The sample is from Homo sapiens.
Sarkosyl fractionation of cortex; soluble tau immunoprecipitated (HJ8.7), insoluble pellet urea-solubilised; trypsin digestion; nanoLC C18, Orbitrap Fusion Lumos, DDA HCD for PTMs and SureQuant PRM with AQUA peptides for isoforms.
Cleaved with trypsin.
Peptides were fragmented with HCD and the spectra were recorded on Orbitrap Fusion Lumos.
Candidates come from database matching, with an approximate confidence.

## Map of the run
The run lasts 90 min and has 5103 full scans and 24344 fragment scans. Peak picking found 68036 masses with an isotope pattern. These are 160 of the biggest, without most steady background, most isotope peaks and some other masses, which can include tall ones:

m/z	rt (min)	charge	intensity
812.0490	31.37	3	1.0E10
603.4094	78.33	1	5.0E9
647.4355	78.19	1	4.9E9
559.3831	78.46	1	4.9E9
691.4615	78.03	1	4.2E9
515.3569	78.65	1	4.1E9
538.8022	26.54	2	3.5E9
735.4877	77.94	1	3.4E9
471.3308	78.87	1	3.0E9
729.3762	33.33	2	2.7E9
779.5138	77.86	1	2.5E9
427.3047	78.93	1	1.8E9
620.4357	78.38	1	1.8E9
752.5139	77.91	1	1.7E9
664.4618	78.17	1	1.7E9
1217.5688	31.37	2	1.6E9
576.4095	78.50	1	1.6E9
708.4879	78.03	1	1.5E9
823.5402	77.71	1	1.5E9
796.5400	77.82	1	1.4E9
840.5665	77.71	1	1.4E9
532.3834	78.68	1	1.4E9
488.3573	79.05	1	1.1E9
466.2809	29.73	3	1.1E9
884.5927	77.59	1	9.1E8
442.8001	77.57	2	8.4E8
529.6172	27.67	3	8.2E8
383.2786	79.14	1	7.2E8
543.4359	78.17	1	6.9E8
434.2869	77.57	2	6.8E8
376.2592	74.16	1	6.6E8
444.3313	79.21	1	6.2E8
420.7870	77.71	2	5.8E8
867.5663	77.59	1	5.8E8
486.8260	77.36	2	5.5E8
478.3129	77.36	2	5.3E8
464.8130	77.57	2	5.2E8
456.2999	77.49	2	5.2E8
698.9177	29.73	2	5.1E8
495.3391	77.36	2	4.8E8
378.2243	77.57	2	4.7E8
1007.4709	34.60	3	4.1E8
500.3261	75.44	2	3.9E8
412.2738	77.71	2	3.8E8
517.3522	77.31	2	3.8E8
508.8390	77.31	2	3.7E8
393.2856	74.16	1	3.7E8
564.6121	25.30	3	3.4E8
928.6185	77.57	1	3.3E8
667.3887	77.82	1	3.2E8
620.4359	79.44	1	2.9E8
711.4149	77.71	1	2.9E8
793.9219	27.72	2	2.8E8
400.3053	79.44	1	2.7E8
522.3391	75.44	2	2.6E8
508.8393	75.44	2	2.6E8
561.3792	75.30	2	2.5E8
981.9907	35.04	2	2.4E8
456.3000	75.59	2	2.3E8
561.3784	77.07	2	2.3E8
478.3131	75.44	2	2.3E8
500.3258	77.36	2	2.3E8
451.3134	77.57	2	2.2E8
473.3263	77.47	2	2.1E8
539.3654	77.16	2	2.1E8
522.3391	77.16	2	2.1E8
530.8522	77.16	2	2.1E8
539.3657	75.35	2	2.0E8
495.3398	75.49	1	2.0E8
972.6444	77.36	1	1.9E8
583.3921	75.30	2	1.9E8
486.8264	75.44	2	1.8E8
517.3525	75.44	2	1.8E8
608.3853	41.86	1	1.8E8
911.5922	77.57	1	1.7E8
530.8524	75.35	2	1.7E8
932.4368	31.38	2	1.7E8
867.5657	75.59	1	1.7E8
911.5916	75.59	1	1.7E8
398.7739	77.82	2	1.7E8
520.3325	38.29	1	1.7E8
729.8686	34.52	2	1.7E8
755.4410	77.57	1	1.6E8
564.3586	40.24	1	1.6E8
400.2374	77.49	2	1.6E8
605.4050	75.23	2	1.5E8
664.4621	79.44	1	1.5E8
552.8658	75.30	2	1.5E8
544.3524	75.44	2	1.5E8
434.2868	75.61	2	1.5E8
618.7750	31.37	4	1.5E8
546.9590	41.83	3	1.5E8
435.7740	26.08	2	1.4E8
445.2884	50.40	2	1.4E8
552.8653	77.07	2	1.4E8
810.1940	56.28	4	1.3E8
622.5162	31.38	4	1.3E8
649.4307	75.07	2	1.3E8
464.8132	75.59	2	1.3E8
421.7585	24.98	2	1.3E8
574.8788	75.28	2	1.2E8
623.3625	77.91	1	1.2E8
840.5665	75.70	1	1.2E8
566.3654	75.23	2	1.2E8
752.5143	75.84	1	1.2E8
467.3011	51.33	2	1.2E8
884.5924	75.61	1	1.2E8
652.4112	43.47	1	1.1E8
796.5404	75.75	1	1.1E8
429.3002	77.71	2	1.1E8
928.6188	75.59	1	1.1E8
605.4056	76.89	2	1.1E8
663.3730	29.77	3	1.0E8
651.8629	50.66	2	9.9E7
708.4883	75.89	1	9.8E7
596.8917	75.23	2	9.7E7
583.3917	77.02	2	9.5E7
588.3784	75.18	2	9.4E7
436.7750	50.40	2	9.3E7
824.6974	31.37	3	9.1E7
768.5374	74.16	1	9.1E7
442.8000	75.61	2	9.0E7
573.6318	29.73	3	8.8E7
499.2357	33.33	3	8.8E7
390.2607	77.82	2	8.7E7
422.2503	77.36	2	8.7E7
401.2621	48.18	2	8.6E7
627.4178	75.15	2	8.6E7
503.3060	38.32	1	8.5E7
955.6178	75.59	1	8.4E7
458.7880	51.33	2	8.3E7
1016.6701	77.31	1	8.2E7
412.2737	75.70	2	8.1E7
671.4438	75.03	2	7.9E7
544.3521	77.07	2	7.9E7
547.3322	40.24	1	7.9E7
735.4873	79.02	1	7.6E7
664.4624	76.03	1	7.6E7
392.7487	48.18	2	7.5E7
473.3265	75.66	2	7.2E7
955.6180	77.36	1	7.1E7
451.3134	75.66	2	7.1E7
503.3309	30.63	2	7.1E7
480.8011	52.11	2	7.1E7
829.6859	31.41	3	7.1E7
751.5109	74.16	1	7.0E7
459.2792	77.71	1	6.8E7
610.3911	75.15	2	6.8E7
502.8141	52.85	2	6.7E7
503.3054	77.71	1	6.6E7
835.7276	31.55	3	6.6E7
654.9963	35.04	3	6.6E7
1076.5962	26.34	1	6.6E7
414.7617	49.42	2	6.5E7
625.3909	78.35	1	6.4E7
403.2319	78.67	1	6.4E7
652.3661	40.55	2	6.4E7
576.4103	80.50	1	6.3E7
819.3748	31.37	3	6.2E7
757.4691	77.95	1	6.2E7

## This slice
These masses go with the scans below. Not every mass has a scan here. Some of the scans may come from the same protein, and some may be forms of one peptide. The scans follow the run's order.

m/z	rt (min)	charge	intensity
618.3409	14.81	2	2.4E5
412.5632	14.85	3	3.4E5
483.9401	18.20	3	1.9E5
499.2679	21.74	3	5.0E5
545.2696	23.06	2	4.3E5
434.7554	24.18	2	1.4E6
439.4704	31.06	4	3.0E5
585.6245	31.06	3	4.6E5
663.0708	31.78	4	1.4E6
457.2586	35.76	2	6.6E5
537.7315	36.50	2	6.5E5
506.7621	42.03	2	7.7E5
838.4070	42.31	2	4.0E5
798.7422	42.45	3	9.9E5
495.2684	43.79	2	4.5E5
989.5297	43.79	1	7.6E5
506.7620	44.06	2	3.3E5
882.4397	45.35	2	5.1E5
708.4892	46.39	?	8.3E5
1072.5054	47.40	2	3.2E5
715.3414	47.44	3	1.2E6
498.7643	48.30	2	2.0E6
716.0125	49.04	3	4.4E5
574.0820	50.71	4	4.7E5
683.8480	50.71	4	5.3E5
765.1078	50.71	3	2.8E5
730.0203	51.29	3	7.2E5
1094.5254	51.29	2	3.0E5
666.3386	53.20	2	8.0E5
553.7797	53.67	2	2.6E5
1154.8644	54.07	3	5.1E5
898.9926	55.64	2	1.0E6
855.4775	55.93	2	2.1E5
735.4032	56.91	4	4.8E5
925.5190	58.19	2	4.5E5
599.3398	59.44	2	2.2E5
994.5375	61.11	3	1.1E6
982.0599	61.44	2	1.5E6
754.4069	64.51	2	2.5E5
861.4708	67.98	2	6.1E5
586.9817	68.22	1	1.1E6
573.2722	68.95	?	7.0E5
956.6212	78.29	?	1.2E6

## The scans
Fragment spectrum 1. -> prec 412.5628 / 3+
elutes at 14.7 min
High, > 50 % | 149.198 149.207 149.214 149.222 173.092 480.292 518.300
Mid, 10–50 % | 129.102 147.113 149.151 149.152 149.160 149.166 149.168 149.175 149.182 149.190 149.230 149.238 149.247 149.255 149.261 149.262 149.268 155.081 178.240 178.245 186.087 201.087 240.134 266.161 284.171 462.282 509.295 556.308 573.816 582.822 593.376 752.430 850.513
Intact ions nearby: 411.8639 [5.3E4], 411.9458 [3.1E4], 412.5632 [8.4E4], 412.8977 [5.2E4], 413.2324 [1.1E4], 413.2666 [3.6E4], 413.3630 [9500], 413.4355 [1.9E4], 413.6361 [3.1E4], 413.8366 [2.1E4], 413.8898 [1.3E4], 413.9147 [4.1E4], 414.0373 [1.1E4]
Sequence: AEGQEKIPVHK (prob. 99%)
Protein: Glutaminase kidney isoform, mitochondrial (GLS, O94925)
Identified fragments: 147.113 [y1+] | 284.171 [y2+] | 480.292 [y4+] | 593.376 [y5+] | 850.513 [y7+] | 518.300 [y9++] | 582.822 [y10++] | 201.087 [b2+] | 129.102 [y1-H2O+] | 266.161 [y2-H2O+] | 462.282 [y4-H2O+] | 509.295 [y9-H2O++] | 573.816 [y10-H2O++] | 173.092 [a2+]

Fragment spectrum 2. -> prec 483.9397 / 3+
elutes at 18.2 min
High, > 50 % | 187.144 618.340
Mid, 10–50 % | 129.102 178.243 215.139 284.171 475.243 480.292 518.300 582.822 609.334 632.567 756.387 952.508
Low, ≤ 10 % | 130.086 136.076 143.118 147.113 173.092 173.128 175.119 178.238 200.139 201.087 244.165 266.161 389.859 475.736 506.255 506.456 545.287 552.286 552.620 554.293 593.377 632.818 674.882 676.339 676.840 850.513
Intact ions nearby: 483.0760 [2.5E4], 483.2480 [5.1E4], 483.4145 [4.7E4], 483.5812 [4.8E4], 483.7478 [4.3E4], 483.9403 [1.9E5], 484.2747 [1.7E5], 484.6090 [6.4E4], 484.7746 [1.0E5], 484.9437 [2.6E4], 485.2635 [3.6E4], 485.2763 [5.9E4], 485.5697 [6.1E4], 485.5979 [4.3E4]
Against scan 1, the neutral mass is about 214.13 Da heavier. Recurring here: scan 1's y1+, y2+, y4+, y5+, y7+, y9++ and y10++.
Sequence: TIAEGQEKIPVHK (prob. 99%)
Protein: Glutaminase kidney isoform, mitochondrial (GLS, O94925)
Identified fragments: 147.113 [y1+] | 284.171 [y2+] | 480.292 [y4+] | 593.377 [y5+] | 850.513 [y7+] | 518.300 [y9++] | 582.822 [y10++] | 618.340 [y11++] | 674.882 [y12++] | 215.139 [b2+] | 129.102 [y1-H2O+] | 130.086 [y1-NH3+] | 266.161 [y2-H2O+] | 609.334 [y11-H2O++] | 952.508 [b9-H2O+] | 187.144 [a2+] | 173.092 [int AE-CO] | 201.087 [int AE]

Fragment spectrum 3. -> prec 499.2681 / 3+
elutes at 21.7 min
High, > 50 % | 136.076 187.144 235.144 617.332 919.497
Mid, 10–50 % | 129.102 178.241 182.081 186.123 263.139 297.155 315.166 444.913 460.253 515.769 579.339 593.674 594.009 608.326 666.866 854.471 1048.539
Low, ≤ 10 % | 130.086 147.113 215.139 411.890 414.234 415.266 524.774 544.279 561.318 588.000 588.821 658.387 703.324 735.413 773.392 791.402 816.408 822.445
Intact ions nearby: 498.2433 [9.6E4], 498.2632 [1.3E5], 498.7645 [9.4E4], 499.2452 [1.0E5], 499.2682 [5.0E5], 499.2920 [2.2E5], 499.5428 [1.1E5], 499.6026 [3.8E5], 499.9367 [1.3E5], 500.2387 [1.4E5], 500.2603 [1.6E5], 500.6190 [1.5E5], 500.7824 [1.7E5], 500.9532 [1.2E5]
Sequence: YVGKEPSGLRFN[Deamidated]K (prob. 90%)
Protein: Glutaminase kidney isoform, mitochondrial (GLS, O94925)
Identified fragments: 147.113 [y1+] | 735.413 [y6+] | 822.445 [y7+] | 919.497 [y8+] | 460.253 [y8++] | 1048.539 [y9+] | 524.774 [y9++] | 588.821 [y10++] | 617.332 [y11++] | 411.890 [y11+++] | 666.866 [y12++] | 444.913 [y12+++] | 263.139 [b2+] | 129.102 [y1-H2O+] | 130.086 [y1-NH3+] | 515.769 [y9-H2O++] | 608.326 [y11-H2O++] | 235.144 [a2+] | 186.123 [int GK] | 297.155 [int GKE-H2O] | 315.166 [int GKE] | 414.234 [int VGKE] | 136.076 [immonium Y]

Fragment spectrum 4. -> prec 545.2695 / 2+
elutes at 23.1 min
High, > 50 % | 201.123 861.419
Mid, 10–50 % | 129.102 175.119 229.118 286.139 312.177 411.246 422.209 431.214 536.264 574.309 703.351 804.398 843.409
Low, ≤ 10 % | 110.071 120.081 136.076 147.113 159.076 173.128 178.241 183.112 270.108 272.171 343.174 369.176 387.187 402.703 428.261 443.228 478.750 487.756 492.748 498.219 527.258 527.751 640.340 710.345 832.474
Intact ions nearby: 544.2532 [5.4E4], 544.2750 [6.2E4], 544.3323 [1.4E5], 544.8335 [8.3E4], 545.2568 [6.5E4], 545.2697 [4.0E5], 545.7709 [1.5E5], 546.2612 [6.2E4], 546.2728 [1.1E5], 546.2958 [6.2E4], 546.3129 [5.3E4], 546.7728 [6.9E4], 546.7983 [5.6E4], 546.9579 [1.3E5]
Sequence: DLGTEYVHR (prob. 99%)
Protein: Glutaminase kidney isoform, mitochondrial (GLS, O94925)
Identified fragments: 175.119 [y1+] | 312.177 [y2+] | 411.246 [y3+] | 574.309 [y4+] | 703.351 [y5+] | 804.398 [y6+] | 402.703 [y6++] | 861.419 [y7+] | 431.214 [y7++] | 487.756 [y8++] | 229.118 [b2+] | 286.139 [b3+] | 387.187 [b4+] | 343.174 [y5-H2O++] | 843.409 [y7-H2O+] | 422.209 [y7-H2O++] | 478.750 [y8-H2O++] | 369.176 [b4-H2O+] | 498.219 [b5-H2O+] | 201.123 [a2+] | 536.264 [parent-H2O++] | 159.076 [int GT] | 110.071 [immonium H] | 136.076 [immonium Y]

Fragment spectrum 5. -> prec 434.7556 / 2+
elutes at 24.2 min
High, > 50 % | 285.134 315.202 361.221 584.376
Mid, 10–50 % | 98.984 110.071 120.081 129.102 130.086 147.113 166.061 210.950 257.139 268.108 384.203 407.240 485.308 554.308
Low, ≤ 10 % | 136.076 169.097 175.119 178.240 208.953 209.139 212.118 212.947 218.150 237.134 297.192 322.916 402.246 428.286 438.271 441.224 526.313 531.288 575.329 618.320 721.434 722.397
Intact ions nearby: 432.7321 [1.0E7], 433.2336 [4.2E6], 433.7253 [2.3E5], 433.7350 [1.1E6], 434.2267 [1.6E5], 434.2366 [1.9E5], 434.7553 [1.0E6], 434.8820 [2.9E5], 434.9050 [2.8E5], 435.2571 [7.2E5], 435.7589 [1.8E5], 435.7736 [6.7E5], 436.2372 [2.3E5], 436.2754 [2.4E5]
Sequence: FHVGLPAK (prob. 99%)
Protein: Glutaminase kidney isoform, mitochondrial (GLS, O94925) (or a close relative)
Identified fragments: 147.113 [y1+] | 218.150 [y2+] | 315.202 [y3+] | 428.286 [y4+] | 485.308 [y5+] | 584.376 [y6+] | 721.434 [y7+] | 361.221 [y7++] | 285.134 [b2+] | 384.203 [b3+] | 441.224 [b4+] | 554.308 [b5+] | 722.397 [b7+] | 129.102 [y1-H2O+] | 130.086 [y1-NH3+] | 297.192 [y3-H2O+] | 257.139 [a2+] | 526.313 [a5+] | 169.097 [int PA] | 209.139 [int HV-CO] | 237.134 [int HV] | 407.240 [int HVGL] | 110.071 [immonium H] | 120.081 [immonium F]

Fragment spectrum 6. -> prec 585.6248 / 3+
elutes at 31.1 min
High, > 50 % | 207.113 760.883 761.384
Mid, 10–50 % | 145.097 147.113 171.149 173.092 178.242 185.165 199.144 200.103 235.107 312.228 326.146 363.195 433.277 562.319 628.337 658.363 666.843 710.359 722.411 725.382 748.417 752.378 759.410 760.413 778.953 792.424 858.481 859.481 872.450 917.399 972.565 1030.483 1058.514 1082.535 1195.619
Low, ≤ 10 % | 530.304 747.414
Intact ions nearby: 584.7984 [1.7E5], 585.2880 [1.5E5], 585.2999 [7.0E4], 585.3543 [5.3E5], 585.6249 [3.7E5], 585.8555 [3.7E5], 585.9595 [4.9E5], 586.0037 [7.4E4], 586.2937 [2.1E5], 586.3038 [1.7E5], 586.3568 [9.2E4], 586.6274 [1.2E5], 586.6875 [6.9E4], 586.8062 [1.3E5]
Sequence: SFTSHIDELYESAKK (prob. 99%)
Protein: Glutaminase kidney isoform, mitochondrial (GLS, O94925)
Identified fragments: 147.113 [y1+] | 433.277 [y4+] | 562.319 [y5+] | 725.382 [y6+] | 363.195 [y6++] | 1082.535 [y9+] | 1195.619 [y10+] | 666.843 [y11++] | 710.359 [y12++] | 760.883 [y13++] | 235.107 [b2+] | 917.399 [b8+] | 1030.483 [b9+] | 207.113 [a2+] | 326.146 [int TSH] | 761.384 [y13++ isotope]

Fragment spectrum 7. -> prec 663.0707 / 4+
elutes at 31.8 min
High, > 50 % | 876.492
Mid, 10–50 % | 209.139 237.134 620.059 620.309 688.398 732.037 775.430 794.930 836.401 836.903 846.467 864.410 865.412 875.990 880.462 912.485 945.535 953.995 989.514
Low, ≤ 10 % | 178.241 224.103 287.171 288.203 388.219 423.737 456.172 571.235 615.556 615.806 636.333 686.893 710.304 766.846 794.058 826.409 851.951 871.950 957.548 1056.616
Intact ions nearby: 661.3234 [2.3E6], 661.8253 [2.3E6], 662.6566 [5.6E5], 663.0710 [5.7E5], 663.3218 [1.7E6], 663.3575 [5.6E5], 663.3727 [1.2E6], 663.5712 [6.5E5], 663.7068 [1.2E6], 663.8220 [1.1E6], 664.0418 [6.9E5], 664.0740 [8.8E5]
Sequence: DGPGETDAFGNSEGKELVASGENKIK (prob. 99%)
Protein: Glutaminase kidney isoform, mitochondrial (GLS, O94925)
Identified fragments: 688.398 [y6+] | 775.430 [y7+] | 388.219 [y7++] | 846.467 [y8+] | 423.737 [y8++] | 945.535 [y9+] | 686.893 [y13++] | 794.930 [y15++] | 851.951 [y16++] | 880.462 [y17++] | 953.995 [y18++] | 636.333 [y18+++] | 989.514 [y19++] | 732.037 [y21+++] | 794.058 [y23+++] | 826.409 [y24+++] | 620.059 [y24++++] | 456.172 [b5+] | 871.950 [y17-NH3++] | 571.235 [int PGETDA] | 620.309 [y24++++ isotope]

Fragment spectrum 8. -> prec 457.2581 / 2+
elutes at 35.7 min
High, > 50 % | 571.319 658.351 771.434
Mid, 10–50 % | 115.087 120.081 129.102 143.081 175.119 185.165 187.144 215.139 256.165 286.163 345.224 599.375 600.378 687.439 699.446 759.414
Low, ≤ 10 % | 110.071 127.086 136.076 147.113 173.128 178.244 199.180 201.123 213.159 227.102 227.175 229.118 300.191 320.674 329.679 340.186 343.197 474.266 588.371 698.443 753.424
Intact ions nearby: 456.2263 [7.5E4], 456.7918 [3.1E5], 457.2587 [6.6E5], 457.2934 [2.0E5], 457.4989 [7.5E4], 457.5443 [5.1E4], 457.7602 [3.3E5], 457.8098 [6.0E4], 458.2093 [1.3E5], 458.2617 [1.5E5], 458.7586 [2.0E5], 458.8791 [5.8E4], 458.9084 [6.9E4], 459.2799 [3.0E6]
Sequence: [Carbamyl]-VLSPEAVR (prob. 85%)
Protein: Glutaminase kidney isoform, mitochondrial (GLS, O94925)
Identified fragments: 175.119 [y1+] | 345.224 [y3+] | 474.266 [y4+] | 571.319 [y5+] | 286.163 [y5++] | 658.351 [y6+] | 329.679 [y6++] | 771.434 [y7+] | 143.081 [b1+] | 256.165 [b2+] | 343.197 [b3+] | 320.674 [y6-H2O++] | 753.424 [y7-H2O+] | 115.087 [a1+] | 173.128 [int LS-CO] | 201.123 [int LS] | 227.102 [int PE]

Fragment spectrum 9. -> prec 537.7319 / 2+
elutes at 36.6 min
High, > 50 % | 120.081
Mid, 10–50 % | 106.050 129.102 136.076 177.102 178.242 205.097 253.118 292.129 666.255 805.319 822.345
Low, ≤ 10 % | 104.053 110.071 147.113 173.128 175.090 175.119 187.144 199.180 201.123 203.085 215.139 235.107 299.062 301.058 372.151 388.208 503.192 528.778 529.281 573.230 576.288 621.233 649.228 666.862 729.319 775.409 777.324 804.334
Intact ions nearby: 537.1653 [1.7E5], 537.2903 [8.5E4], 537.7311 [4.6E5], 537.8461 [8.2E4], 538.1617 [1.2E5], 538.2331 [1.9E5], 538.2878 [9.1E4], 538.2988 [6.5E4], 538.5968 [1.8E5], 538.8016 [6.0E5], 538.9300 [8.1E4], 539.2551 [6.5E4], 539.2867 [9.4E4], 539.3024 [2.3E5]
Sequence: MAGNEYVGFS (prob. 99%)
Protein: Glutaminase kidney isoform, mitochondrial (GLS, O94925)
Identified fragments: 106.050 [y1+] | 253.118 [y2+] | 203.085 [b2+] | 503.192 [b5+] | 666.255 [b6+] | 822.345 [b8+] | 235.107 [y2-H2O+] | 292.129 [y3-H2O+] | 649.228 [b6-NH3+] | 804.334 [b8-H2O+] | 805.319 [b8-NH3+] | 175.090 [a2+] | 177.102 [int GF-CO] | 205.097 [int GF] | 372.151 [int AGNE] | 104.053 [immonium M] | 120.081 [immonium F] | 136.076 [immonium Y]

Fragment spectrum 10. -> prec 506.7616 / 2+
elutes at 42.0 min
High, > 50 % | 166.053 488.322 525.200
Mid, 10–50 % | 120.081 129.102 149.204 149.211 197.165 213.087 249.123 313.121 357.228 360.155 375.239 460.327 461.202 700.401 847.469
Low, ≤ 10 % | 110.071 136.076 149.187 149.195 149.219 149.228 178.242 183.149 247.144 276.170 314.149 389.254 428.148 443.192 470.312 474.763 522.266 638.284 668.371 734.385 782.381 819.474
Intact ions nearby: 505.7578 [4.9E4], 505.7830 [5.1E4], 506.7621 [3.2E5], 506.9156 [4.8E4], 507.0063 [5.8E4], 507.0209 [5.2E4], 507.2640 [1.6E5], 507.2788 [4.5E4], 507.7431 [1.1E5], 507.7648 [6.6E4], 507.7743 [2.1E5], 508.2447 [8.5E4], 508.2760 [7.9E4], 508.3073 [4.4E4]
Sequence: KFVIPDFM[Oxidation] (prob. 99%)
Protein: Glutaminase kidney isoform, mitochondrial (GLS, O94925)
Identified fragments: 166.053 [y1+] | 313.121 [y2+] | 428.148 [y3+] | 525.200 [y4+] | 638.284 [y5+] | 276.170 [b2+] | 375.239 [b3+] | 488.322 [b4+] | 700.401 [b6+] | 847.469 [b7+] | 249.123 [y2-CH4SO+] | 461.202 [y4-CH4SO+] | 357.228 [b3-H2O+] | 470.312 [b4-H2O+] | 460.327 [a4+] | 819.474 [a7+] | 474.763 [parent-CH4SO++] | 213.087 [int PD] | 247.144 [int FV] | 360.155 [int PDF] | 120.081 [immonium F]

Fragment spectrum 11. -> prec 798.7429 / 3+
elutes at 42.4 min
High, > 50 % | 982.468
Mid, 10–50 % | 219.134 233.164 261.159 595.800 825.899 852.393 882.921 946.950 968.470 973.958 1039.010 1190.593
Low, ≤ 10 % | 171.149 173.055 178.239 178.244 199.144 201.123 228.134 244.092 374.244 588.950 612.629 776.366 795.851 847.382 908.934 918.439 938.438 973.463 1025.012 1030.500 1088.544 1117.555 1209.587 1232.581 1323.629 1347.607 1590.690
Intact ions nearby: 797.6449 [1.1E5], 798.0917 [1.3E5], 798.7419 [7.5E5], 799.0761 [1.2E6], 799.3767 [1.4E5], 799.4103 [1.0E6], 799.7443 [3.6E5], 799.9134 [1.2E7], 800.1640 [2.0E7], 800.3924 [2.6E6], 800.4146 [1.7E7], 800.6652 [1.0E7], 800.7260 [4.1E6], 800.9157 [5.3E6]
Sequence: LFLNEDDKPHNPMVNAGAIVVT (prob. 99%)
Protein: Glutaminase kidney isoform, mitochondrial (GLS, O94925)
Identified fragments: 219.134 [y2+] | 261.159 [b2+] | 374.244 [b3+] | 847.382 [b7+] | 1209.587 [b10+] | 1323.629 [b11+] | 776.366 [b13++] | 825.899 [b14++] | 882.921 [b15++] | 918.439 [b16++] | 946.950 [b17++] | 982.468 [b18++] | 1039.010 [b19++] | 1088.544 [b20++] | 201.123 [y2-H2O+] | 938.438 [b17-NH3++] | 973.463 [b18-H2O++] | 973.958 [b18-NH3++] | 1030.500 [b19-NH3++] | 233.164 [a2+] | 171.149 [int VV-CO] | 199.144 [int VV] | 228.134 [int LN] | 244.092 [int NE]

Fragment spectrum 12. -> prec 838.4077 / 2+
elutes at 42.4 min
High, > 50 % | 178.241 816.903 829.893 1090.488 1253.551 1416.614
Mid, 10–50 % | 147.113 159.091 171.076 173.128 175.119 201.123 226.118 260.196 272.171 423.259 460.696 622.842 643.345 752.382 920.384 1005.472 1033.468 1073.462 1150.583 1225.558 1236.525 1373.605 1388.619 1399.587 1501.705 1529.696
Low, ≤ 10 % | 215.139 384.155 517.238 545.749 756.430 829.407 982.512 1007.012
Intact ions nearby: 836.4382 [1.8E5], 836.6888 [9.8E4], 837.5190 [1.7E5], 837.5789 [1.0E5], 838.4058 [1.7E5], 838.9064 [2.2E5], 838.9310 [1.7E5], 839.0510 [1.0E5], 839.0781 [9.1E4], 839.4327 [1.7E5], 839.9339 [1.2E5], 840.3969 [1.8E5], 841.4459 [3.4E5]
Sequence: [Carbamyl]-ESGDRNFAIGYYLK (prob. 85%)
Protein: Glutaminase kidney isoform, mitochondrial (GLS, O94925)
Identified fragments: 147.113 [y1+] | 260.196 [y2+] | 423.259 [y3+] | 643.345 [y5+] | 756.430 [y6+] | 622.842 [y10++] | 752.382 [y13++] | 920.384 [b8+] | 460.696 [b8++] | 1033.468 [b9+] | 517.238 [b9++] | 1090.488 [b10+] | 545.749 [b10++] | 1253.551 [b11+] | 1416.614 [b12+] | 1529.696 [b13+] | 1073.462 [b10-NH3+] | 1236.525 [b11-NH3+] | 1399.587 [b12-NH3+] | 1005.472 [a9+] | 1225.558 [a11+] | 1388.619 [a12+] | 1501.705 [a13+] | 829.407 [parent-H2O++] | 829.893 [parent-NH3++] | 384.155 [int GYY]

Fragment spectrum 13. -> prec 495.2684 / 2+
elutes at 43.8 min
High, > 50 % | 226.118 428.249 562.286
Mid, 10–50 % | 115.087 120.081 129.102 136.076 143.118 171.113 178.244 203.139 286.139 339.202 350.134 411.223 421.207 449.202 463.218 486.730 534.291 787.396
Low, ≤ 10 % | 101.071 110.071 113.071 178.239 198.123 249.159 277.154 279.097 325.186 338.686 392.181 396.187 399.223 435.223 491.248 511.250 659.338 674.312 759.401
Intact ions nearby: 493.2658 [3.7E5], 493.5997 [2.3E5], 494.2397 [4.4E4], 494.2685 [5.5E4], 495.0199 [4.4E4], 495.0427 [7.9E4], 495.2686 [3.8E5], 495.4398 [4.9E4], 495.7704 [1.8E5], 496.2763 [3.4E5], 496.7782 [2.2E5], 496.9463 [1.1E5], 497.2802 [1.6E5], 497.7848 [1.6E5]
Sequence: VADYIPQLA (prob. 99%)
Protein: Glutaminase kidney isoform, mitochondrial (GLS, O94925)
Identified fragments: 203.139 [y2+] | 428.249 [y4+] | 171.113 [b2+] | 286.139 [b3+] | 449.202 [b4+] | 562.286 [b5+] | 659.338 [b6+] | 787.396 [b7+] | 411.223 [y4-NH3+] | 143.118 [a2+] | 421.207 [a4+] | 534.291 [a5+] | 759.401 [a7+] | 198.123 [int PQ-CO] | 226.118 [int PQ] | 249.159 [int YI-CO] | 277.154 [int YI] | 279.097 [int DY] | 339.202 [int IPQ] | 350.134 [int ADY] | 392.181 [int DYI] | 463.218 [int ADYI] | 101.071 [immonium Q] | 136.076 [immonium Y]

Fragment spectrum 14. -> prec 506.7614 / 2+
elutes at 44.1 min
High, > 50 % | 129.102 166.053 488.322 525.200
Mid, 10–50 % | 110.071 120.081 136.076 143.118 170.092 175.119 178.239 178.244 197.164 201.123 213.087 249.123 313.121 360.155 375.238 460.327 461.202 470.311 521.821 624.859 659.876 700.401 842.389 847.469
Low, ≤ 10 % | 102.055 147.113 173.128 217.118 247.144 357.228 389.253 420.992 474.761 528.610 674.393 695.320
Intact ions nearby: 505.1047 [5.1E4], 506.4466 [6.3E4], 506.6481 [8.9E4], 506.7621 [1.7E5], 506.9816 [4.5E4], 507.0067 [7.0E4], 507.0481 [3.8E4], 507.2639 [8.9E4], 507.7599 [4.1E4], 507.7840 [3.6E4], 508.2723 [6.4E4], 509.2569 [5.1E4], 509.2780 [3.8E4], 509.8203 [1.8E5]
Same precursor as scan 10, but 2 min later. Recurring here: that scan's b3+, b4+, b6+, b7+, y1+, y2+ and y4+.
Sequence: KFVIPDFM[Oxidation] (prob. 98%)
Protein: Glutaminase kidney isoform, mitochondrial (GLS, O94925)
Identified fragments: 166.053 [y1+] | 313.121 [y2+] | 525.200 [y4+] | 375.238 [b3+] | 488.322 [b4+] | 700.401 [b6+] | 847.469 [b7+] | 102.055 [y1-CH4SO+] | 249.123 [y2-CH4SO+] | 461.202 [y4-CH4SO+] | 357.228 [b3-H2O+] | 470.311 [b4-H2O+] | 460.327 [a4+] | 474.761 [parent-CH4SO++] | 213.087 [int PD] | 247.144 [int FV] | 360.155 [int PDF] | 120.081 [immonium F]

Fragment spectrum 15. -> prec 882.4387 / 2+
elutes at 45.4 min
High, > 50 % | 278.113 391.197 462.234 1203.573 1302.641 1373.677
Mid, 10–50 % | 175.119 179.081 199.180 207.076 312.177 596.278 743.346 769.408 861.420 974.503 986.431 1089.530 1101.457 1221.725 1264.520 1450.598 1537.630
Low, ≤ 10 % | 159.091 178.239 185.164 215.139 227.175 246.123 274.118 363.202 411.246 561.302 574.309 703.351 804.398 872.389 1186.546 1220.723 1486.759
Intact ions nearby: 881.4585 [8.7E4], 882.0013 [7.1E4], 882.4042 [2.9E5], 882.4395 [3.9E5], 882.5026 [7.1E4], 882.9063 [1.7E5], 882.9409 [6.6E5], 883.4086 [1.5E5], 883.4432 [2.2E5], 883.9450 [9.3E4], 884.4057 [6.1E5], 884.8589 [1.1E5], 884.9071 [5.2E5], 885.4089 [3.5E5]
Compared with scan 4, the neutral mass is about 674.34 Da heavier. Recurring here: scan 4's y1+, y2+, y3+, y4+, y5+, y6+ and y7+.
Sequence: [Carbamyl]-YAIAVNDLGTEYVHR (prob. 90%)
Protein: Glutaminase kidney isoform, mitochondrial (GLS, O94925)
Identified fragments: 175.119 [y1+] | 312.177 [y2+] | 411.246 [y3+] | 574.309 [y4+] | 703.351 [y5+] | 804.398 [y6+] | 861.420 [y7+] | 974.503 [y8+] | 1089.530 [y9+] | 1203.573 [y10+] | 1302.641 [y11+] | 1373.677 [y12+] | 1486.759 [y13+] | 207.076 [b1+] | 278.113 [b2+] | 391.197 [b3+] | 462.234 [b4+] | 561.302 [b5+] | 1186.546 [y10-NH3+] | 179.081 [a1+] | 363.202 [a3+]

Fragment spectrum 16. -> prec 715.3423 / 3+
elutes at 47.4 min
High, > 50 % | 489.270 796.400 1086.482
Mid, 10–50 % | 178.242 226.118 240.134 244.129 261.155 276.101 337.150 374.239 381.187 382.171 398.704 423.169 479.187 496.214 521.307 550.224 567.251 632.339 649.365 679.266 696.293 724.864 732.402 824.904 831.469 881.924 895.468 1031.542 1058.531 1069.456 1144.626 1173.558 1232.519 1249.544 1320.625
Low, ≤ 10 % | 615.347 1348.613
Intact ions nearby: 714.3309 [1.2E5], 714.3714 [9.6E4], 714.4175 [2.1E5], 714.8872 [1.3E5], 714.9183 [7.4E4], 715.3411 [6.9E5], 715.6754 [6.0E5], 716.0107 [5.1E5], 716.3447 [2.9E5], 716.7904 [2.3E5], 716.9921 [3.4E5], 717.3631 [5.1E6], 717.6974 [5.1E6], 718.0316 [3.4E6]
Sequence: [Gln->pyro-Glu]-QGVNNAEKFDYVM[Oxidation]QFLNK (prob. 99%)
Protein: Glutaminase kidney isoform, mitochondrial (GLS, O94925)
Identified fragments: 261.155 [y2+] | 374.239 [y3+] | 521.307 [y4+] | 649.365 [y5+] | 796.400 [y6+] | 398.704 [y6++] | 895.468 [y7+] | 1058.531 [y8+] | 1173.558 [y9+] | 1320.625 [y10+] | 724.864 [y11++] | 824.904 [y13++] | 881.924 [y14++] | 382.171 [b4+] | 496.214 [b5+] | 567.251 [b6+] | 696.293 [b7+] | 1086.482 [b10+] | 1249.544 [b11+] | 1348.613 [b12+] | 244.129 [y2-NH3+] | 632.339 [y5-NH3+] | 732.402 [y6-CH4SO+] | 831.469 [y7-CH4SO+] | 479.187 [b5-NH3+] | 550.224 [b6-NH3+] | 679.266 [b7-NH3+] | 1069.456 [b10-NH3+] | 1232.519 [b11-NH3+] | 240.134 [a3+] | 276.101 [int M[Oxidation]Q] | 423.169 [int M[Oxidation]QF]

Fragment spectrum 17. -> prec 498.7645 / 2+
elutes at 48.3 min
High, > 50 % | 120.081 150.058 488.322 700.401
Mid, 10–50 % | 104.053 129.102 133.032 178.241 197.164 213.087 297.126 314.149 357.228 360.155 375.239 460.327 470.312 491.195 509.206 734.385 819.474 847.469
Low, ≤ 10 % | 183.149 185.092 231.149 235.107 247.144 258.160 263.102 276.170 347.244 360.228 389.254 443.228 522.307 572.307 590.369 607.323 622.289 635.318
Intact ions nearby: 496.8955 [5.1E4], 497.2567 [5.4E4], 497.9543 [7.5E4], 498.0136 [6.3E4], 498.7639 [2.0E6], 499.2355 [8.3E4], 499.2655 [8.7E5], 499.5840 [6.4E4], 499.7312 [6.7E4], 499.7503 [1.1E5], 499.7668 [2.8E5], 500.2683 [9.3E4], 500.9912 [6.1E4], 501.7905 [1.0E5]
Against scan 14, this peptide measures about 15.99 Da lighter. Recurring here: that scan's b3+, b4+, b6+ and b7+. Shifted by that mass: that scan's y1+ to 150.058, y2+ to 297.126, y4+ to 509.206.
Sequence: KFVIPDFM (prob. 98%)
Protein: Glutaminase kidney isoform, mitochondrial (GLS, O94925)
Identified fragments: 150.058 [y1+] | 297.126 [y2+] | 509.206 [y4+] | 622.289 [y5+] | 276.170 [b2+] | 375.239 [b3+] | 488.322 [b4+] | 700.401 [b6+] | 847.469 [b7+] | 491.195 [y4-H2O+] | 258.160 [b2-H2O+] | 357.228 [b3-H2O+] | 470.312 [b4-H2O+] | 347.244 [a3+] | 460.327 [a4+] | 819.474 [a7+] | 185.092 [int PD-CO] | 213.087 [int PD] | 235.107 [int DF-CO] | 247.144 [int FV] | 263.102 [int DF] | 360.155 [int PDF] | 360.228 [int FVI] | 104.053 [immonium M] | 120.081 [immonium F]

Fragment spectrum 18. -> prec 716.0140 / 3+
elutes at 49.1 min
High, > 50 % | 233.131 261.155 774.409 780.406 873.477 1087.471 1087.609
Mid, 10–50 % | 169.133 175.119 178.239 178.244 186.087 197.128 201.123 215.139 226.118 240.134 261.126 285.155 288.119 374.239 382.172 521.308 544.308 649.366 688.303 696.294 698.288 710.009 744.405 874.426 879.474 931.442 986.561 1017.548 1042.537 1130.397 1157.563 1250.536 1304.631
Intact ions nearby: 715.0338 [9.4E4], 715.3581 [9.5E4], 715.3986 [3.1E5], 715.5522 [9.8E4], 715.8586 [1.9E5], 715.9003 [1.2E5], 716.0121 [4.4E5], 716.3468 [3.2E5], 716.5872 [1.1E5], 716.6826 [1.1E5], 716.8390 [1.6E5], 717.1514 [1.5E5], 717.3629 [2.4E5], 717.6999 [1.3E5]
Relative to scan 16, the neutral mass is about 2.02 Da heavier. Recurring here: scan 16's y2+, y3+, y4+ and y5+.
Sequence: QGVNN[Deamidated]AEKFDYVMQFLNK (prob. 85%); or QGVN[Deamidated]NAEKFDYVMQFLNK (prob. 10%)
Same sequence; the site is what is uncertain.
Protein: Glutaminase kidney isoform, mitochondrial (GLS, O94925)
Identified fragments (first sequence): 261.155 [y2+] | 374.239 [y3+] | 521.308 [y4+] | 649.366 [y5+] | 780.406 [y6+] | 879.474 [y7+] | 1042.537 [y8+] | 1157.563 [y9+] | 1304.631 [y10+] | 874.426 [y14++] | 931.442 [y15++] | 186.087 [b2+] | 285.155 [b3+] | 382.172 [b4-NH3+] | 696.294 [b7-H2O+] | 1087.471 [b10-NH3+] | 1250.536 [b11-NH3+] | 710.009 [parent-H2O+++]

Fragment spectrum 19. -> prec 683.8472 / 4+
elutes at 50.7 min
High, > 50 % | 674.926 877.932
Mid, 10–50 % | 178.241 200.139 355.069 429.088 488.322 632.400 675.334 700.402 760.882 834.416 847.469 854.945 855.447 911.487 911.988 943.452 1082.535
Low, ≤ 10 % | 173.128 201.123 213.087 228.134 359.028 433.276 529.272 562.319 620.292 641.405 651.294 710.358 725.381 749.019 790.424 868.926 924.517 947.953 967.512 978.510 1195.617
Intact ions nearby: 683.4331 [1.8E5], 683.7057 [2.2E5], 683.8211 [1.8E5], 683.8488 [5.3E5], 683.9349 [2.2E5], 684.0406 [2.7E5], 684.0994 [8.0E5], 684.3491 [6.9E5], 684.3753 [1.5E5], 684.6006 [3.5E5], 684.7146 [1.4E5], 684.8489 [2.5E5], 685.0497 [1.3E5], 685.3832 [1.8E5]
Relative to scan 6, this peptide measures about 977.51 Da heavier. Recurring here: that scan's y4+, y5+, y6+, y9+, y10+, y12++ and y13++.
Sequence: KFVIPDFMSFTSHIDELYESAKK (prob. 99%)
Protein: Glutaminase kidney isoform, mitochondrial (GLS, O94925)
Identified fragments: 433.276 [y4+] | 562.319 [y5+] | 725.381 [y6+] | 967.512 [y8+] | 1082.535 [y9+] | 1195.617 [y10+] | 710.358 [y12++] | 760.882 [y13++] | 834.416 [y14++] | 877.932 [y15++] | 943.452 [y16++] | 749.019 [y19+++] | 488.322 [b4+] | 700.402 [b6+] | 847.469 [b7+] | 978.510 [b8+] | 947.953 [b16++] | 868.926 [y15-H2O++] | 200.139 [int AK] | 213.087 [int PD]

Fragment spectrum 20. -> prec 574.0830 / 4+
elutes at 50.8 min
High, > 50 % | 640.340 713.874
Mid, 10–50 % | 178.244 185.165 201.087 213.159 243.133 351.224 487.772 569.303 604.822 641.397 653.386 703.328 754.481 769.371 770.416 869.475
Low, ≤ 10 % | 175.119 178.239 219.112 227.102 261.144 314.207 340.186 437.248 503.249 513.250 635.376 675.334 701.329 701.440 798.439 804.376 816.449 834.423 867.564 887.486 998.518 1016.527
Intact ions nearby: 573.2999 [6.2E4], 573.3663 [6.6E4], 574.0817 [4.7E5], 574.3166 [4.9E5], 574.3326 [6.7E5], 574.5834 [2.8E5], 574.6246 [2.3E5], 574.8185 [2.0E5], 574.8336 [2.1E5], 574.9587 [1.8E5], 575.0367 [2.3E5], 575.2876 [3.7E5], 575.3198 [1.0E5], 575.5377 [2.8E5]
Sequence: VKSVINLLFAAYTGDVSALRR (prob. 99%)
Protein: Glutaminase kidney isoform, mitochondrial (GLS, O94925)
Identified fragments: 175.119 [y1+] | 701.440 [y6+] | 351.224 [y6++] | 437.248 [y8++] | 487.772 [y9++] | 569.303 [y10++] | 604.822 [y11++] | 640.340 [y12++] | 713.874 [y13++] | 770.416 [y14++] | 641.397 [b6+] | 754.481 [b7+] | 867.564 [b8+] | 185.165 [int VI-CO] | 213.159 [int VI] | 219.112 [int FA]

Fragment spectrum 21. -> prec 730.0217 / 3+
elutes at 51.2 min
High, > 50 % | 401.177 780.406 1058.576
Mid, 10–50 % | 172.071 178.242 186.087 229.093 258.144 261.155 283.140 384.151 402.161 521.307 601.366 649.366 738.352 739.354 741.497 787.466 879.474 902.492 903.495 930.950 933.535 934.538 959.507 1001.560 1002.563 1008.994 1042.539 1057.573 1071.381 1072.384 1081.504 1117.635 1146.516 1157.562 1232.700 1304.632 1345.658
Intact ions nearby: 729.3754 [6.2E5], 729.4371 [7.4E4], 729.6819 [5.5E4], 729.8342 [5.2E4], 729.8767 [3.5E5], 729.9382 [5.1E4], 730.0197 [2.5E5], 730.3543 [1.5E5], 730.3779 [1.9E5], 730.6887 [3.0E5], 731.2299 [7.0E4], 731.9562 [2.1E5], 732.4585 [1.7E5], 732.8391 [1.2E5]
Compared with scan 18, the neutral mass is about 42.02 Da heavier. Recurring here: that scan's y2+, y4+, y5+, y6+, y7+, y8+, y9+ and y10+.
Sequence: [Carbamyl]-QGVNNAEKFDYVMQFLNK (prob. 90%)
Protein: Glutaminase kidney isoform, mitochondrial (GLS, O94925)
Identified fragments: 261.155 [y2+] | 521.307 [y4+] | 649.366 [y5+] | 780.406 [y6+] | 879.474 [y7+] | 1042.539 [y8+] | 1157.562 [y9+] | 1304.632 [y10+] | 930.950 [y15++] | 1008.994 [y17++] | 172.071 [b1+] | 229.093 [b2+] | 1146.516 [b10+]

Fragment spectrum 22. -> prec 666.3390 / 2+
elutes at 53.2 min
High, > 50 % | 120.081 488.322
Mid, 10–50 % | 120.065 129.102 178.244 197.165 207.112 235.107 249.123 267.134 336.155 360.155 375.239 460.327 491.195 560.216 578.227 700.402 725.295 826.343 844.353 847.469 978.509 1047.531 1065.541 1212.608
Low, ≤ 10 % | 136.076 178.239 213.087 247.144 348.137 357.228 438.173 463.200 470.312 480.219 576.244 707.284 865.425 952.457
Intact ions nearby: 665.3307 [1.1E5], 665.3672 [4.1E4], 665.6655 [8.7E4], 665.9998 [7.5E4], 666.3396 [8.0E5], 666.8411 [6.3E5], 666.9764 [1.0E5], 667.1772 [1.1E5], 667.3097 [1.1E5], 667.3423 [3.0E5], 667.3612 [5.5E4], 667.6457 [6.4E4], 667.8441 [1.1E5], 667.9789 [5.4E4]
Against scan 17, this peptide measures about 335.15 Da heavier. The peaks in common include scan 17's b3+, b4+, b6+ and b7+. Moved by the same mass: scan 17's y4+ to 844.353 (y7+ here).
Sequence: KFVIPDFMSFT (prob. 99%)
Protein: Glutaminase kidney isoform, mitochondrial (GLS, O94925)
Identified fragments: 120.065 [y1+] | 267.134 [y2+] | 844.353 [y7+] | 375.239 [b3+] | 488.322 [b4+] | 700.402 [b6+] | 847.469 [b7+] | 978.509 [b8+] | 1065.541 [b9+] | 1212.608 [b10+] | 249.123 [y2-H2O+] | 336.155 [y3-H2O+] | 826.343 [y7-H2O+] | 357.228 [b3-H2O+] | 470.312 [b4-H2O+] | 1047.531 [b9-H2O+] | 460.327 [a4+] | 207.112 [int SF-CO] | 213.087 [int PD] | 235.107 [int SF] | 247.144 [int FV] | 360.155 [int PDF] | 491.195 [int PDFM] | 578.227 [int PDFMS] | 725.295 [int PDFMSF] | 120.081 [immonium F]

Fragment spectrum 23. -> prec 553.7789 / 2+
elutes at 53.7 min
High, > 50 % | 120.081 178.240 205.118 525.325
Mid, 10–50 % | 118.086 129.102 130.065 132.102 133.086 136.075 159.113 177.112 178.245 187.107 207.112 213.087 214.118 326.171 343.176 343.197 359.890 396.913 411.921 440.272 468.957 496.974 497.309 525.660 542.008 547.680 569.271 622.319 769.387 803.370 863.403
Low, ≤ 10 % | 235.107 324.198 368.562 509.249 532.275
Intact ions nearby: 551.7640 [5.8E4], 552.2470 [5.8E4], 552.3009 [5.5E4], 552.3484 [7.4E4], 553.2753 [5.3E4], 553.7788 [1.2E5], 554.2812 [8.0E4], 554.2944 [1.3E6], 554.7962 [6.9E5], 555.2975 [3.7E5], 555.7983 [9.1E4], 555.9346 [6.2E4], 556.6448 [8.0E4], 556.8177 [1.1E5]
Sequence: FSPDLWGVSV (prob. 80%)
Protein: Glutaminase kidney isoform, mitochondrial (GLS, O94925), if the peptide is right
Identified fragments: 118.086 [y1+] | 205.118 [y2+] | 235.107 [b2+] | 803.370 [b7+] | 187.107 [y2-H2O+] | 343.197 [y4-H2O+] | 207.112 [a2+] | 326.171 [int PDL] | 343.176 [int WGV] | 569.271 [int PDLWG] | 120.081 [immonium F]

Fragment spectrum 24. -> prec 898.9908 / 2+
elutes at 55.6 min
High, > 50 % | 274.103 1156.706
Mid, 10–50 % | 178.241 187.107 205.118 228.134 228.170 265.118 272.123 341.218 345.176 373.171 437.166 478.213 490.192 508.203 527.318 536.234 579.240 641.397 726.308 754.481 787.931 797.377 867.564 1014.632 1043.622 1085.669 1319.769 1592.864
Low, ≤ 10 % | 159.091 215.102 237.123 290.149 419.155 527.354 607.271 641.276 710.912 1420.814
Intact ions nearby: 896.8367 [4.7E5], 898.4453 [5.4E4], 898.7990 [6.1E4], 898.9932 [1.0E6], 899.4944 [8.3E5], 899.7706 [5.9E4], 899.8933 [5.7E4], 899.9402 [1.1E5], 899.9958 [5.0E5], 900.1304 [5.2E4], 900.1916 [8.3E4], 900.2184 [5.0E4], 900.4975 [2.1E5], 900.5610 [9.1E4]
Relative to scan 20, the neutral mass is about 496.34 Da lighter. Shared peaks include that scan's b6+, b7+ and b8+.
Sequence: VKSVINLLFAAYTGDVS (prob. 99%)
Protein: Glutaminase kidney isoform, mitochondrial (GLS, O94925)
Identified fragments: 205.118 [y2+] | 478.213 [y5+] | 641.276 [y6+] | 228.170 [b2+] | 527.354 [b5+] | 641.397 [b6+] | 754.481 [b7+] | 867.564 [b8+] | 1014.632 [b9+] | 1085.669 [b10+] | 1156.706 [b11+] | 1319.769 [b12+] | 1420.814 [b13+] | 710.912 [b13++] | 1592.864 [b15+] | 187.107 [y2-H2O+] | 787.931 [b15-H2O++] | 215.102 [int DV] | 228.134 [int IN] | 237.123 [int YT-CO] | 265.118 [int YT] | 272.123 [int GDV] | 274.103 [int TGD] | 290.149 [int FAA] | 341.218 [int INL] | 373.171 [int TGDV] | 437.166 [int YTGD]

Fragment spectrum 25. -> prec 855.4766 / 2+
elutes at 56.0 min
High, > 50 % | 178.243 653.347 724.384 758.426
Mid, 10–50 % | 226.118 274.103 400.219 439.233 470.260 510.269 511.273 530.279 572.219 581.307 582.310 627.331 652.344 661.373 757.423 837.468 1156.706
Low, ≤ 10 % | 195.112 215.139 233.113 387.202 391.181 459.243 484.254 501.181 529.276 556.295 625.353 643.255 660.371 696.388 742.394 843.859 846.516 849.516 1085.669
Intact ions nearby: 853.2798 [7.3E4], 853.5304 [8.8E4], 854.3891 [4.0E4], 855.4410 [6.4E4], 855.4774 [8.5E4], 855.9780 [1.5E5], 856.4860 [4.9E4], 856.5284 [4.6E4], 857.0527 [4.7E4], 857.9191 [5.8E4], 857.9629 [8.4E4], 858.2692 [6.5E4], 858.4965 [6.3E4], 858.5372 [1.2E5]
Compared with scan 24, the neutral mass is about 87.03 Da lighter. Shared peaks include that scan's b10+ and b11+. Moved by the same mass: that scan's y5+ to 391.181 (y4+ here).
Sequence: VKSVINLLFAAYTGDV (prob. 80%)
Protein: Glutaminase kidney isoform, mitochondrial (GLS, O94925), if the peptide is right
Identified fragments: 233.113 [y2+] | 391.181 [y4+] | 1085.669 [b10+] | 1156.706 [b11+]

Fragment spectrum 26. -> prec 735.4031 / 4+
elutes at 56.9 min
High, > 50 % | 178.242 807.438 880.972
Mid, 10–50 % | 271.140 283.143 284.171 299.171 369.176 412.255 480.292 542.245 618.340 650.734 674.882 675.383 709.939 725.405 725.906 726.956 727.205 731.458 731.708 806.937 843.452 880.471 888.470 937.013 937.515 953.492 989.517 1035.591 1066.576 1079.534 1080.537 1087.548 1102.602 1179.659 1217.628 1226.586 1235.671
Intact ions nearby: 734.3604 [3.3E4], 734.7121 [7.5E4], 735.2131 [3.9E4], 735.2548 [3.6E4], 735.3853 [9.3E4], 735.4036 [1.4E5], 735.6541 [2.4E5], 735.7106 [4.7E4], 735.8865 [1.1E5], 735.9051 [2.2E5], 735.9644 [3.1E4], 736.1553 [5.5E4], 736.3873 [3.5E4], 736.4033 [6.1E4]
Relative to scan 2, the neutral mass is about 1488.79 Da heavier. Shared peaks include scan 2's y2+, y4+, y11++ and y12++.
Sequence: QGLLPSLEDLLFYTIAEGQEKIPVHK (prob. 99%)
Protein: Glutaminase kidney isoform, mitochondrial (GLS, O94925)
Identified fragments: 284.171 [y2+] | 480.292 [y4+] | 1035.591 [y9+] | 1235.671 [y11+] | 618.340 [y11++] | 674.882 [y12++] | 725.405 [y13++] | 806.937 [y14++] | 880.471 [y15++] | 937.013 [y16++] | 937.515 [y25+++] | 299.171 [b3+] | 412.255 [b4+] | 953.492 [b9+] | 1066.576 [b10+] | 1179.659 [b11+] | 542.245 [int PSLED] | 675.383 [y12++ isotope] | 725.906 [y13++ isotope] | 807.438 [y14++ isotope] | 880.972 [y15++ isotope]

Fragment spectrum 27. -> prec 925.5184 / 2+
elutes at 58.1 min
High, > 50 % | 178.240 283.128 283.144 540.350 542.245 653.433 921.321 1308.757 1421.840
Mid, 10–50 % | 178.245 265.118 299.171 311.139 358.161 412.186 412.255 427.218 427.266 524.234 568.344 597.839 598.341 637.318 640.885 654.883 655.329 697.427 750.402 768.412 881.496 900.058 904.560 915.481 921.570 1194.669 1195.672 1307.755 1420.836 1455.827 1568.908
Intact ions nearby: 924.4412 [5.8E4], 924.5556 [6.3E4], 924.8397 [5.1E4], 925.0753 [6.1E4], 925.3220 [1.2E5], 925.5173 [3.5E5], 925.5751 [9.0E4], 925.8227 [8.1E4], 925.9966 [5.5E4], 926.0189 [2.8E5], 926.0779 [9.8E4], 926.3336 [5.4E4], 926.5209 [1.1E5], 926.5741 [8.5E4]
Sequence: IKQGLLPSLEDLLFYT (prob. 90%)
Protein: Glutaminase kidney isoform, mitochondrial (GLS, O94925)
Identified fragments: 283.128 [y2+] | 427.266 [b4+] | 540.350 [b5+] | 653.433 [b6+] | 1194.669 [b11+] | 597.839 [b11++] | 1307.755 [b12+] | 1420.836 [b13+] | 265.118 [y2-H2O+] | 412.186 [y3-H2O+] | 299.171 [int QGL] | 358.161 [int LED] | 412.255 [int QGLL] | 427.218 [int PSLE] | 542.245 [int PSLED] | 655.329 [int PSLEDL] | 598.341 [b11++ isotope]

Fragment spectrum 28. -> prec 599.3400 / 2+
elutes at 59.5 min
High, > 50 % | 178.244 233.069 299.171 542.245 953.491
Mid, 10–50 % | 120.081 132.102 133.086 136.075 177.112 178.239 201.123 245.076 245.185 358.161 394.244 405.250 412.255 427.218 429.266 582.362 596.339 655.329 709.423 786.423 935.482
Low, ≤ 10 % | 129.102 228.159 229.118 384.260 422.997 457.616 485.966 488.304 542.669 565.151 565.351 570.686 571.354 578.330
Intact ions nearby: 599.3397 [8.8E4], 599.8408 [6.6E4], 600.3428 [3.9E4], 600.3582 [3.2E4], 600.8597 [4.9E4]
Relative to scan 26, the neutral mass is about 1740.92 Da lighter. Recurring here: scan 26's b3+, b4+ and b9+.
Sequence: QGLLPSLEDLL (prob. 99%)
Protein: Glutaminase kidney isoform, mitochondrial (GLS, O94925)
Identified fragments: 132.102 [y1+] | 245.185 [y2+] | 786.423 [y7+] | 299.171 [b3+] | 412.255 [b4+] | 596.339 [b6+] | 709.423 [b7+] | 953.491 [b9+] | 394.244 [b4-H2O+] | 578.330 [b6-H2O+] | 935.482 [b9-H2O+] | 384.260 [a4+] | 358.161 [int LED] | 427.218 [int PSLE] | 542.245 [int PSLED] | 655.329 [int PSLEDL]

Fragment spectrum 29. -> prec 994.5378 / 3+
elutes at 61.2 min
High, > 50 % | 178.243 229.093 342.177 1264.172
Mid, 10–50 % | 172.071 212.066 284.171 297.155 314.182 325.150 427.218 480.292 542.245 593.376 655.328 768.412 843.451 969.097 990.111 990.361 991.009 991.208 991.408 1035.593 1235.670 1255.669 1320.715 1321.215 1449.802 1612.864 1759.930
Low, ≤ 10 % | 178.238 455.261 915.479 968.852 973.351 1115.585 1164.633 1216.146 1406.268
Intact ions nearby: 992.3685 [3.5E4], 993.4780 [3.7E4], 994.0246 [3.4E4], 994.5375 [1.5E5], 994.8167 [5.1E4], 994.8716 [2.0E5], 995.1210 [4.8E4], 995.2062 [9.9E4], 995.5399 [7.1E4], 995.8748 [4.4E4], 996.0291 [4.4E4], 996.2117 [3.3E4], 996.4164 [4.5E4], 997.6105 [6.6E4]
Relative to scan 26, the neutral mass is about 43.01 Da heavier. Shared peaks include that scan's y2+, y4+, y9+ and y11+. Moved by the same mass: scan 26's b3+ to 342.177, b4+ to 455.261.
Sequence: [Carbamyl]-QGLLPSLEDLLFYTIAEGQEKIPVHK (prob. 90%)
Protein: Glutaminase kidney isoform, mitochondrial (GLS, O94925)
Identified fragments: 284.171 [y2+] | 480.292 [y4+] | 593.376 [y5+] | 1035.593 [y9+] | 1164.633 [y10+] | 1235.670 [y11+] | 1449.802 [y13+] | 1612.864 [y14+] | 1759.930 [y15+] | 1115.585 [y19++] | 1264.172 [y22++] | 1320.715 [y23++] | 172.071 [b1+] | 229.093 [b2+] | 342.177 [b3+] | 455.261 [b4+] | 1255.669 [y22-NH3++] | 212.066 [b2-NH3+] | 325.150 [b3-NH3+] | 314.182 [a3+] | 427.218 [int PSLE] | 542.245 [int PSLED] | 655.328 [int PSLEDL] | 1321.215 [y23++ isotope]

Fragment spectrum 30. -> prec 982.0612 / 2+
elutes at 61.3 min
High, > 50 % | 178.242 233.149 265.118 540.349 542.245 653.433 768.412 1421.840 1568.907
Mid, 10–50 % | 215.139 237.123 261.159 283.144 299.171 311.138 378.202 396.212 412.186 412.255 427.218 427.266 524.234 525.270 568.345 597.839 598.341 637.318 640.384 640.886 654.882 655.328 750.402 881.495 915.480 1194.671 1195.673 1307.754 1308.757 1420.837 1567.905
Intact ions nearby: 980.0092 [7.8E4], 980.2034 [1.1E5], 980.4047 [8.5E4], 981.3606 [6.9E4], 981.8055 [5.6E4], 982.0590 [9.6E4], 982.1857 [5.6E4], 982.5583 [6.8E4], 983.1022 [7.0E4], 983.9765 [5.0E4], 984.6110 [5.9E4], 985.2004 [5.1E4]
Against scan 27, this peptide measures about 113.09 Da heavier. Shared peaks include scan 27's b4+, b5+, b6+, b11+, b11++, b12+ and b13+. Moved by the same mass: that scan's y2+ to 396.212 (y3+ here).
Sequence: IKQGLLPSLEDLLFYTI (prob. 99%)
Protein: Glutaminase kidney isoform, mitochondrial (GLS, O94925)
Identified fragments: 233.149 [y2+] | 396.212 [y3+] | 427.266 [b4+] | 540.349 [b5+] | 653.433 [b6+] | 1194.671 [b11+] | 597.839 [b11++] | 1307.754 [b12+] | 1420.837 [b13+] | 1567.905 [b14+] | 215.139 [y2-H2O+] | 378.202 [y3-H2O+] | 525.270 [y4-H2O+] | 299.171 [int QGL] | 412.186 [int FYT] | 412.255 [int QGLL] | 427.218 [int PSLE] | 542.245 [int PSLED] | 655.328 [int PSLEDL] | 598.341 [b11++ isotope] | 1195.673 [b11+ isotope] | 1308.757 [b12+ isotope]

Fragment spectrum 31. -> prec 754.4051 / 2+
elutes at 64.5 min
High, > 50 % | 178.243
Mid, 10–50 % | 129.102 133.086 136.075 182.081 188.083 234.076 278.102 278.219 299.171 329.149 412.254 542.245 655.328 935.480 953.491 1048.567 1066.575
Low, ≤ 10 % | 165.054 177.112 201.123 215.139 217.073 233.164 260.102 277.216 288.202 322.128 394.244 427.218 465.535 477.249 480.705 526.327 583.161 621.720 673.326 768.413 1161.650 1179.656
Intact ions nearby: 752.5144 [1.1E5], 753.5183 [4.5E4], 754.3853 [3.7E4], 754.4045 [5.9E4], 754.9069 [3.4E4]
Against scan 28, this peptide measures about 310.13 Da heavier. The peaks in common include that scan's b3+, b4+ and b9+.
Sequence: QGLLPSLEDLLFY (prob. 99%)
Protein: Glutaminase kidney isoform, mitochondrial (GLS, O94925)
Identified fragments: 182.081 [y1+] | 329.149 [y2+] | 299.171 [b3+] | 412.254 [b4+] | 953.491 [b9+] | 1066.575 [b10+] | 1179.656 [b11+] | 394.244 [b4-H2O+] | 935.480 [b9-H2O+] | 1048.567 [b10-H2O+] | 1161.650 [b11-H2O+] | 427.218 [int PSLE] | 542.245 [int PSLED] | 655.328 [int PSLEDL] | 136.075 [immonium Y]

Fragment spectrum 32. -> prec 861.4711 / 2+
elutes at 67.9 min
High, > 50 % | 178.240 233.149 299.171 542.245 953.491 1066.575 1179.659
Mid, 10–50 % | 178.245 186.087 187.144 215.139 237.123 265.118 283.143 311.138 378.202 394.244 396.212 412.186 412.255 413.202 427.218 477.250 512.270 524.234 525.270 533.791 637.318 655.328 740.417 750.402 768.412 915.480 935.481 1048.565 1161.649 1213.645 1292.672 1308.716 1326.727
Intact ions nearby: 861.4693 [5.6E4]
Against scan 31, this peptide measures about 214.13 Da heavier. Recurring here: scan 31's b3+, b4+, b9+, b10+ and b11+. Moved by the same mass: that scan's y1+ to 396.212 (y3+ here).
Sequence: QGLLPSLEDLLFYTI (prob. 99%)
Protein: Glutaminase kidney isoform, mitochondrial (GLS, O94925)
Identified fragments: 233.149 [y2+] | 396.212 [y3+] | 186.087 [b2+] | 299.171 [b3+] | 412.255 [b4+] | 953.491 [b9+] | 1066.575 [b10+] | 1179.659 [b11+] | 1326.727 [b12+] | 215.139 [y2-H2O+] | 378.202 [y3-H2O+] | 525.270 [y4-H2O+] | 1292.672 [y11-H2O+] | 394.244 [b4-H2O+] | 935.481 [b9-H2O+] | 1048.565 [b10-H2O+] | 1161.649 [b11-H2O+] | 1308.716 [b12-H2O+] | 237.123 [int YT-CO] | 265.118 [int YT] | 283.143 [int FY-CO] | 311.138 [int FY] | 412.186 [int FYT] | 427.218 [int PSLE] | 542.245 [int PSLED] | 655.328 [int PSLEDL]

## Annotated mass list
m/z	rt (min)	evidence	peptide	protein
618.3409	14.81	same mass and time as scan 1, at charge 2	AEGQEKIPVHK	GLS
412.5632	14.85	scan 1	AEGQEKIPVHK	GLS
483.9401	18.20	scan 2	TIAEGQEKIPVHK	GLS
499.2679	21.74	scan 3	YVGKEPSGLRFN[Deamidated]K	GLS
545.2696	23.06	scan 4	DLGTEYVHR	GLS
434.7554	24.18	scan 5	FHVGLPAK	GLS (or a close relative)
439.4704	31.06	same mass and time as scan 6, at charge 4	SFTSHIDELYESAKK	GLS
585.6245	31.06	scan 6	SFTSHIDELYESAKK	GLS
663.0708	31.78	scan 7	DGPGETDAFGNSEGKELVASGENKIK	GLS
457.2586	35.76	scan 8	[Carbamyl]-VLSPEAVR	GLS
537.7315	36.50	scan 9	MAGNEYVGFS	GLS
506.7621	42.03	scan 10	KFVIPDFM[Oxidation]	GLS
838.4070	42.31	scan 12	[Carbamyl]-ESGDRNFAIGYYLK	GLS
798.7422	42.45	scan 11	LFLNEDDKPHNPMVNAGAIVVT	GLS
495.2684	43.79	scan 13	VADYIPQLA	GLS
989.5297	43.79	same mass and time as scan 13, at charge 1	VADYIPQLA	GLS
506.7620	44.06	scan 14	KFVIPDFM[Oxidation]	GLS
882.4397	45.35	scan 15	[Carbamyl]-YAIAVNDLGTEYVHR	GLS
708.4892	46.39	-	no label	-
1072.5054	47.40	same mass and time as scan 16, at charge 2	[Gln->pyro-Glu]-QGVNNAEKFDYVM[Oxidation]QFLNK	GLS
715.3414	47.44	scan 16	[Gln->pyro-Glu]-QGVNNAEKFDYVM[Oxidation]QFLNK	GLS
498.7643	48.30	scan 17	KFVIPDFM	GLS
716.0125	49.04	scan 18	QGVNN[Deamidated]AEKFDYVMQFLNK (site uncertain)	GLS
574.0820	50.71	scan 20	VKSVINLLFAAYTGDVSALRR	GLS
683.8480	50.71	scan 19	KFVIPDFMSFTSHIDELYESAKK	GLS
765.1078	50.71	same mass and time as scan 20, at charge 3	VKSVINLLFAAYTGDVSALRR	GLS
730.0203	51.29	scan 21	[Carbamyl]-QGVNNAEKFDYVMQFLNK	GLS
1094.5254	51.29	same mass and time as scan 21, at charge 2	[Carbamyl]-QGVNNAEKFDYVMQFLNK	GLS
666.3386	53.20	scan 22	KFVIPDFMSFT	GLS
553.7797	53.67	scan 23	FSPDLWGVSV (uncertain)	GLS, if the peptide is right
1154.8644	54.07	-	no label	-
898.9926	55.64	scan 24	VKSVINLLFAAYTGDVS	GLS
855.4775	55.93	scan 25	VKSVINLLFAAYTGDV (uncertain)	GLS, if the peptide is right
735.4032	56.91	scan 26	QGLLPSLEDLLFYTIAEGQEKIPVHK	GLS
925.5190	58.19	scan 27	IKQGLLPSLEDLLFYT	GLS
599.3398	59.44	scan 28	QGLLPSLEDLL	GLS
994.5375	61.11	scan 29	[Carbamyl]-QGLLPSLEDLLFYTIAEGQEKIPVHK	GLS
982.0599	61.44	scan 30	IKQGLLPSLEDLLFYTI	GLS
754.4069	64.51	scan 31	QGLLPSLEDLLFY	GLS
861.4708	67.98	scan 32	QGLLPSLEDLLFYTI	GLS
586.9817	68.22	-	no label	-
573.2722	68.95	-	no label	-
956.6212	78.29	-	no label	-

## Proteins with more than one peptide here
- Scans 1, 2, 3, 4, 5, 6, 7, 8, 9, 10, 11, 12, 13, 14, 15, 16, 17, 18, 19, 20, 21, 22, 24, 26, 27, 28, 29, 30, 31 and 32: 25 peptides of Glutaminase kidney isoform, mitochondrial (GLS, O94925). These scans cover residues 107-158, 218-240, 246-254, 293-342, 347-374, 383-396, 447-454, 474-481 and 551-571 of its 669 residues. 1 of the peptides could also come from a close relative. Scans 23 and 25 may belong here too.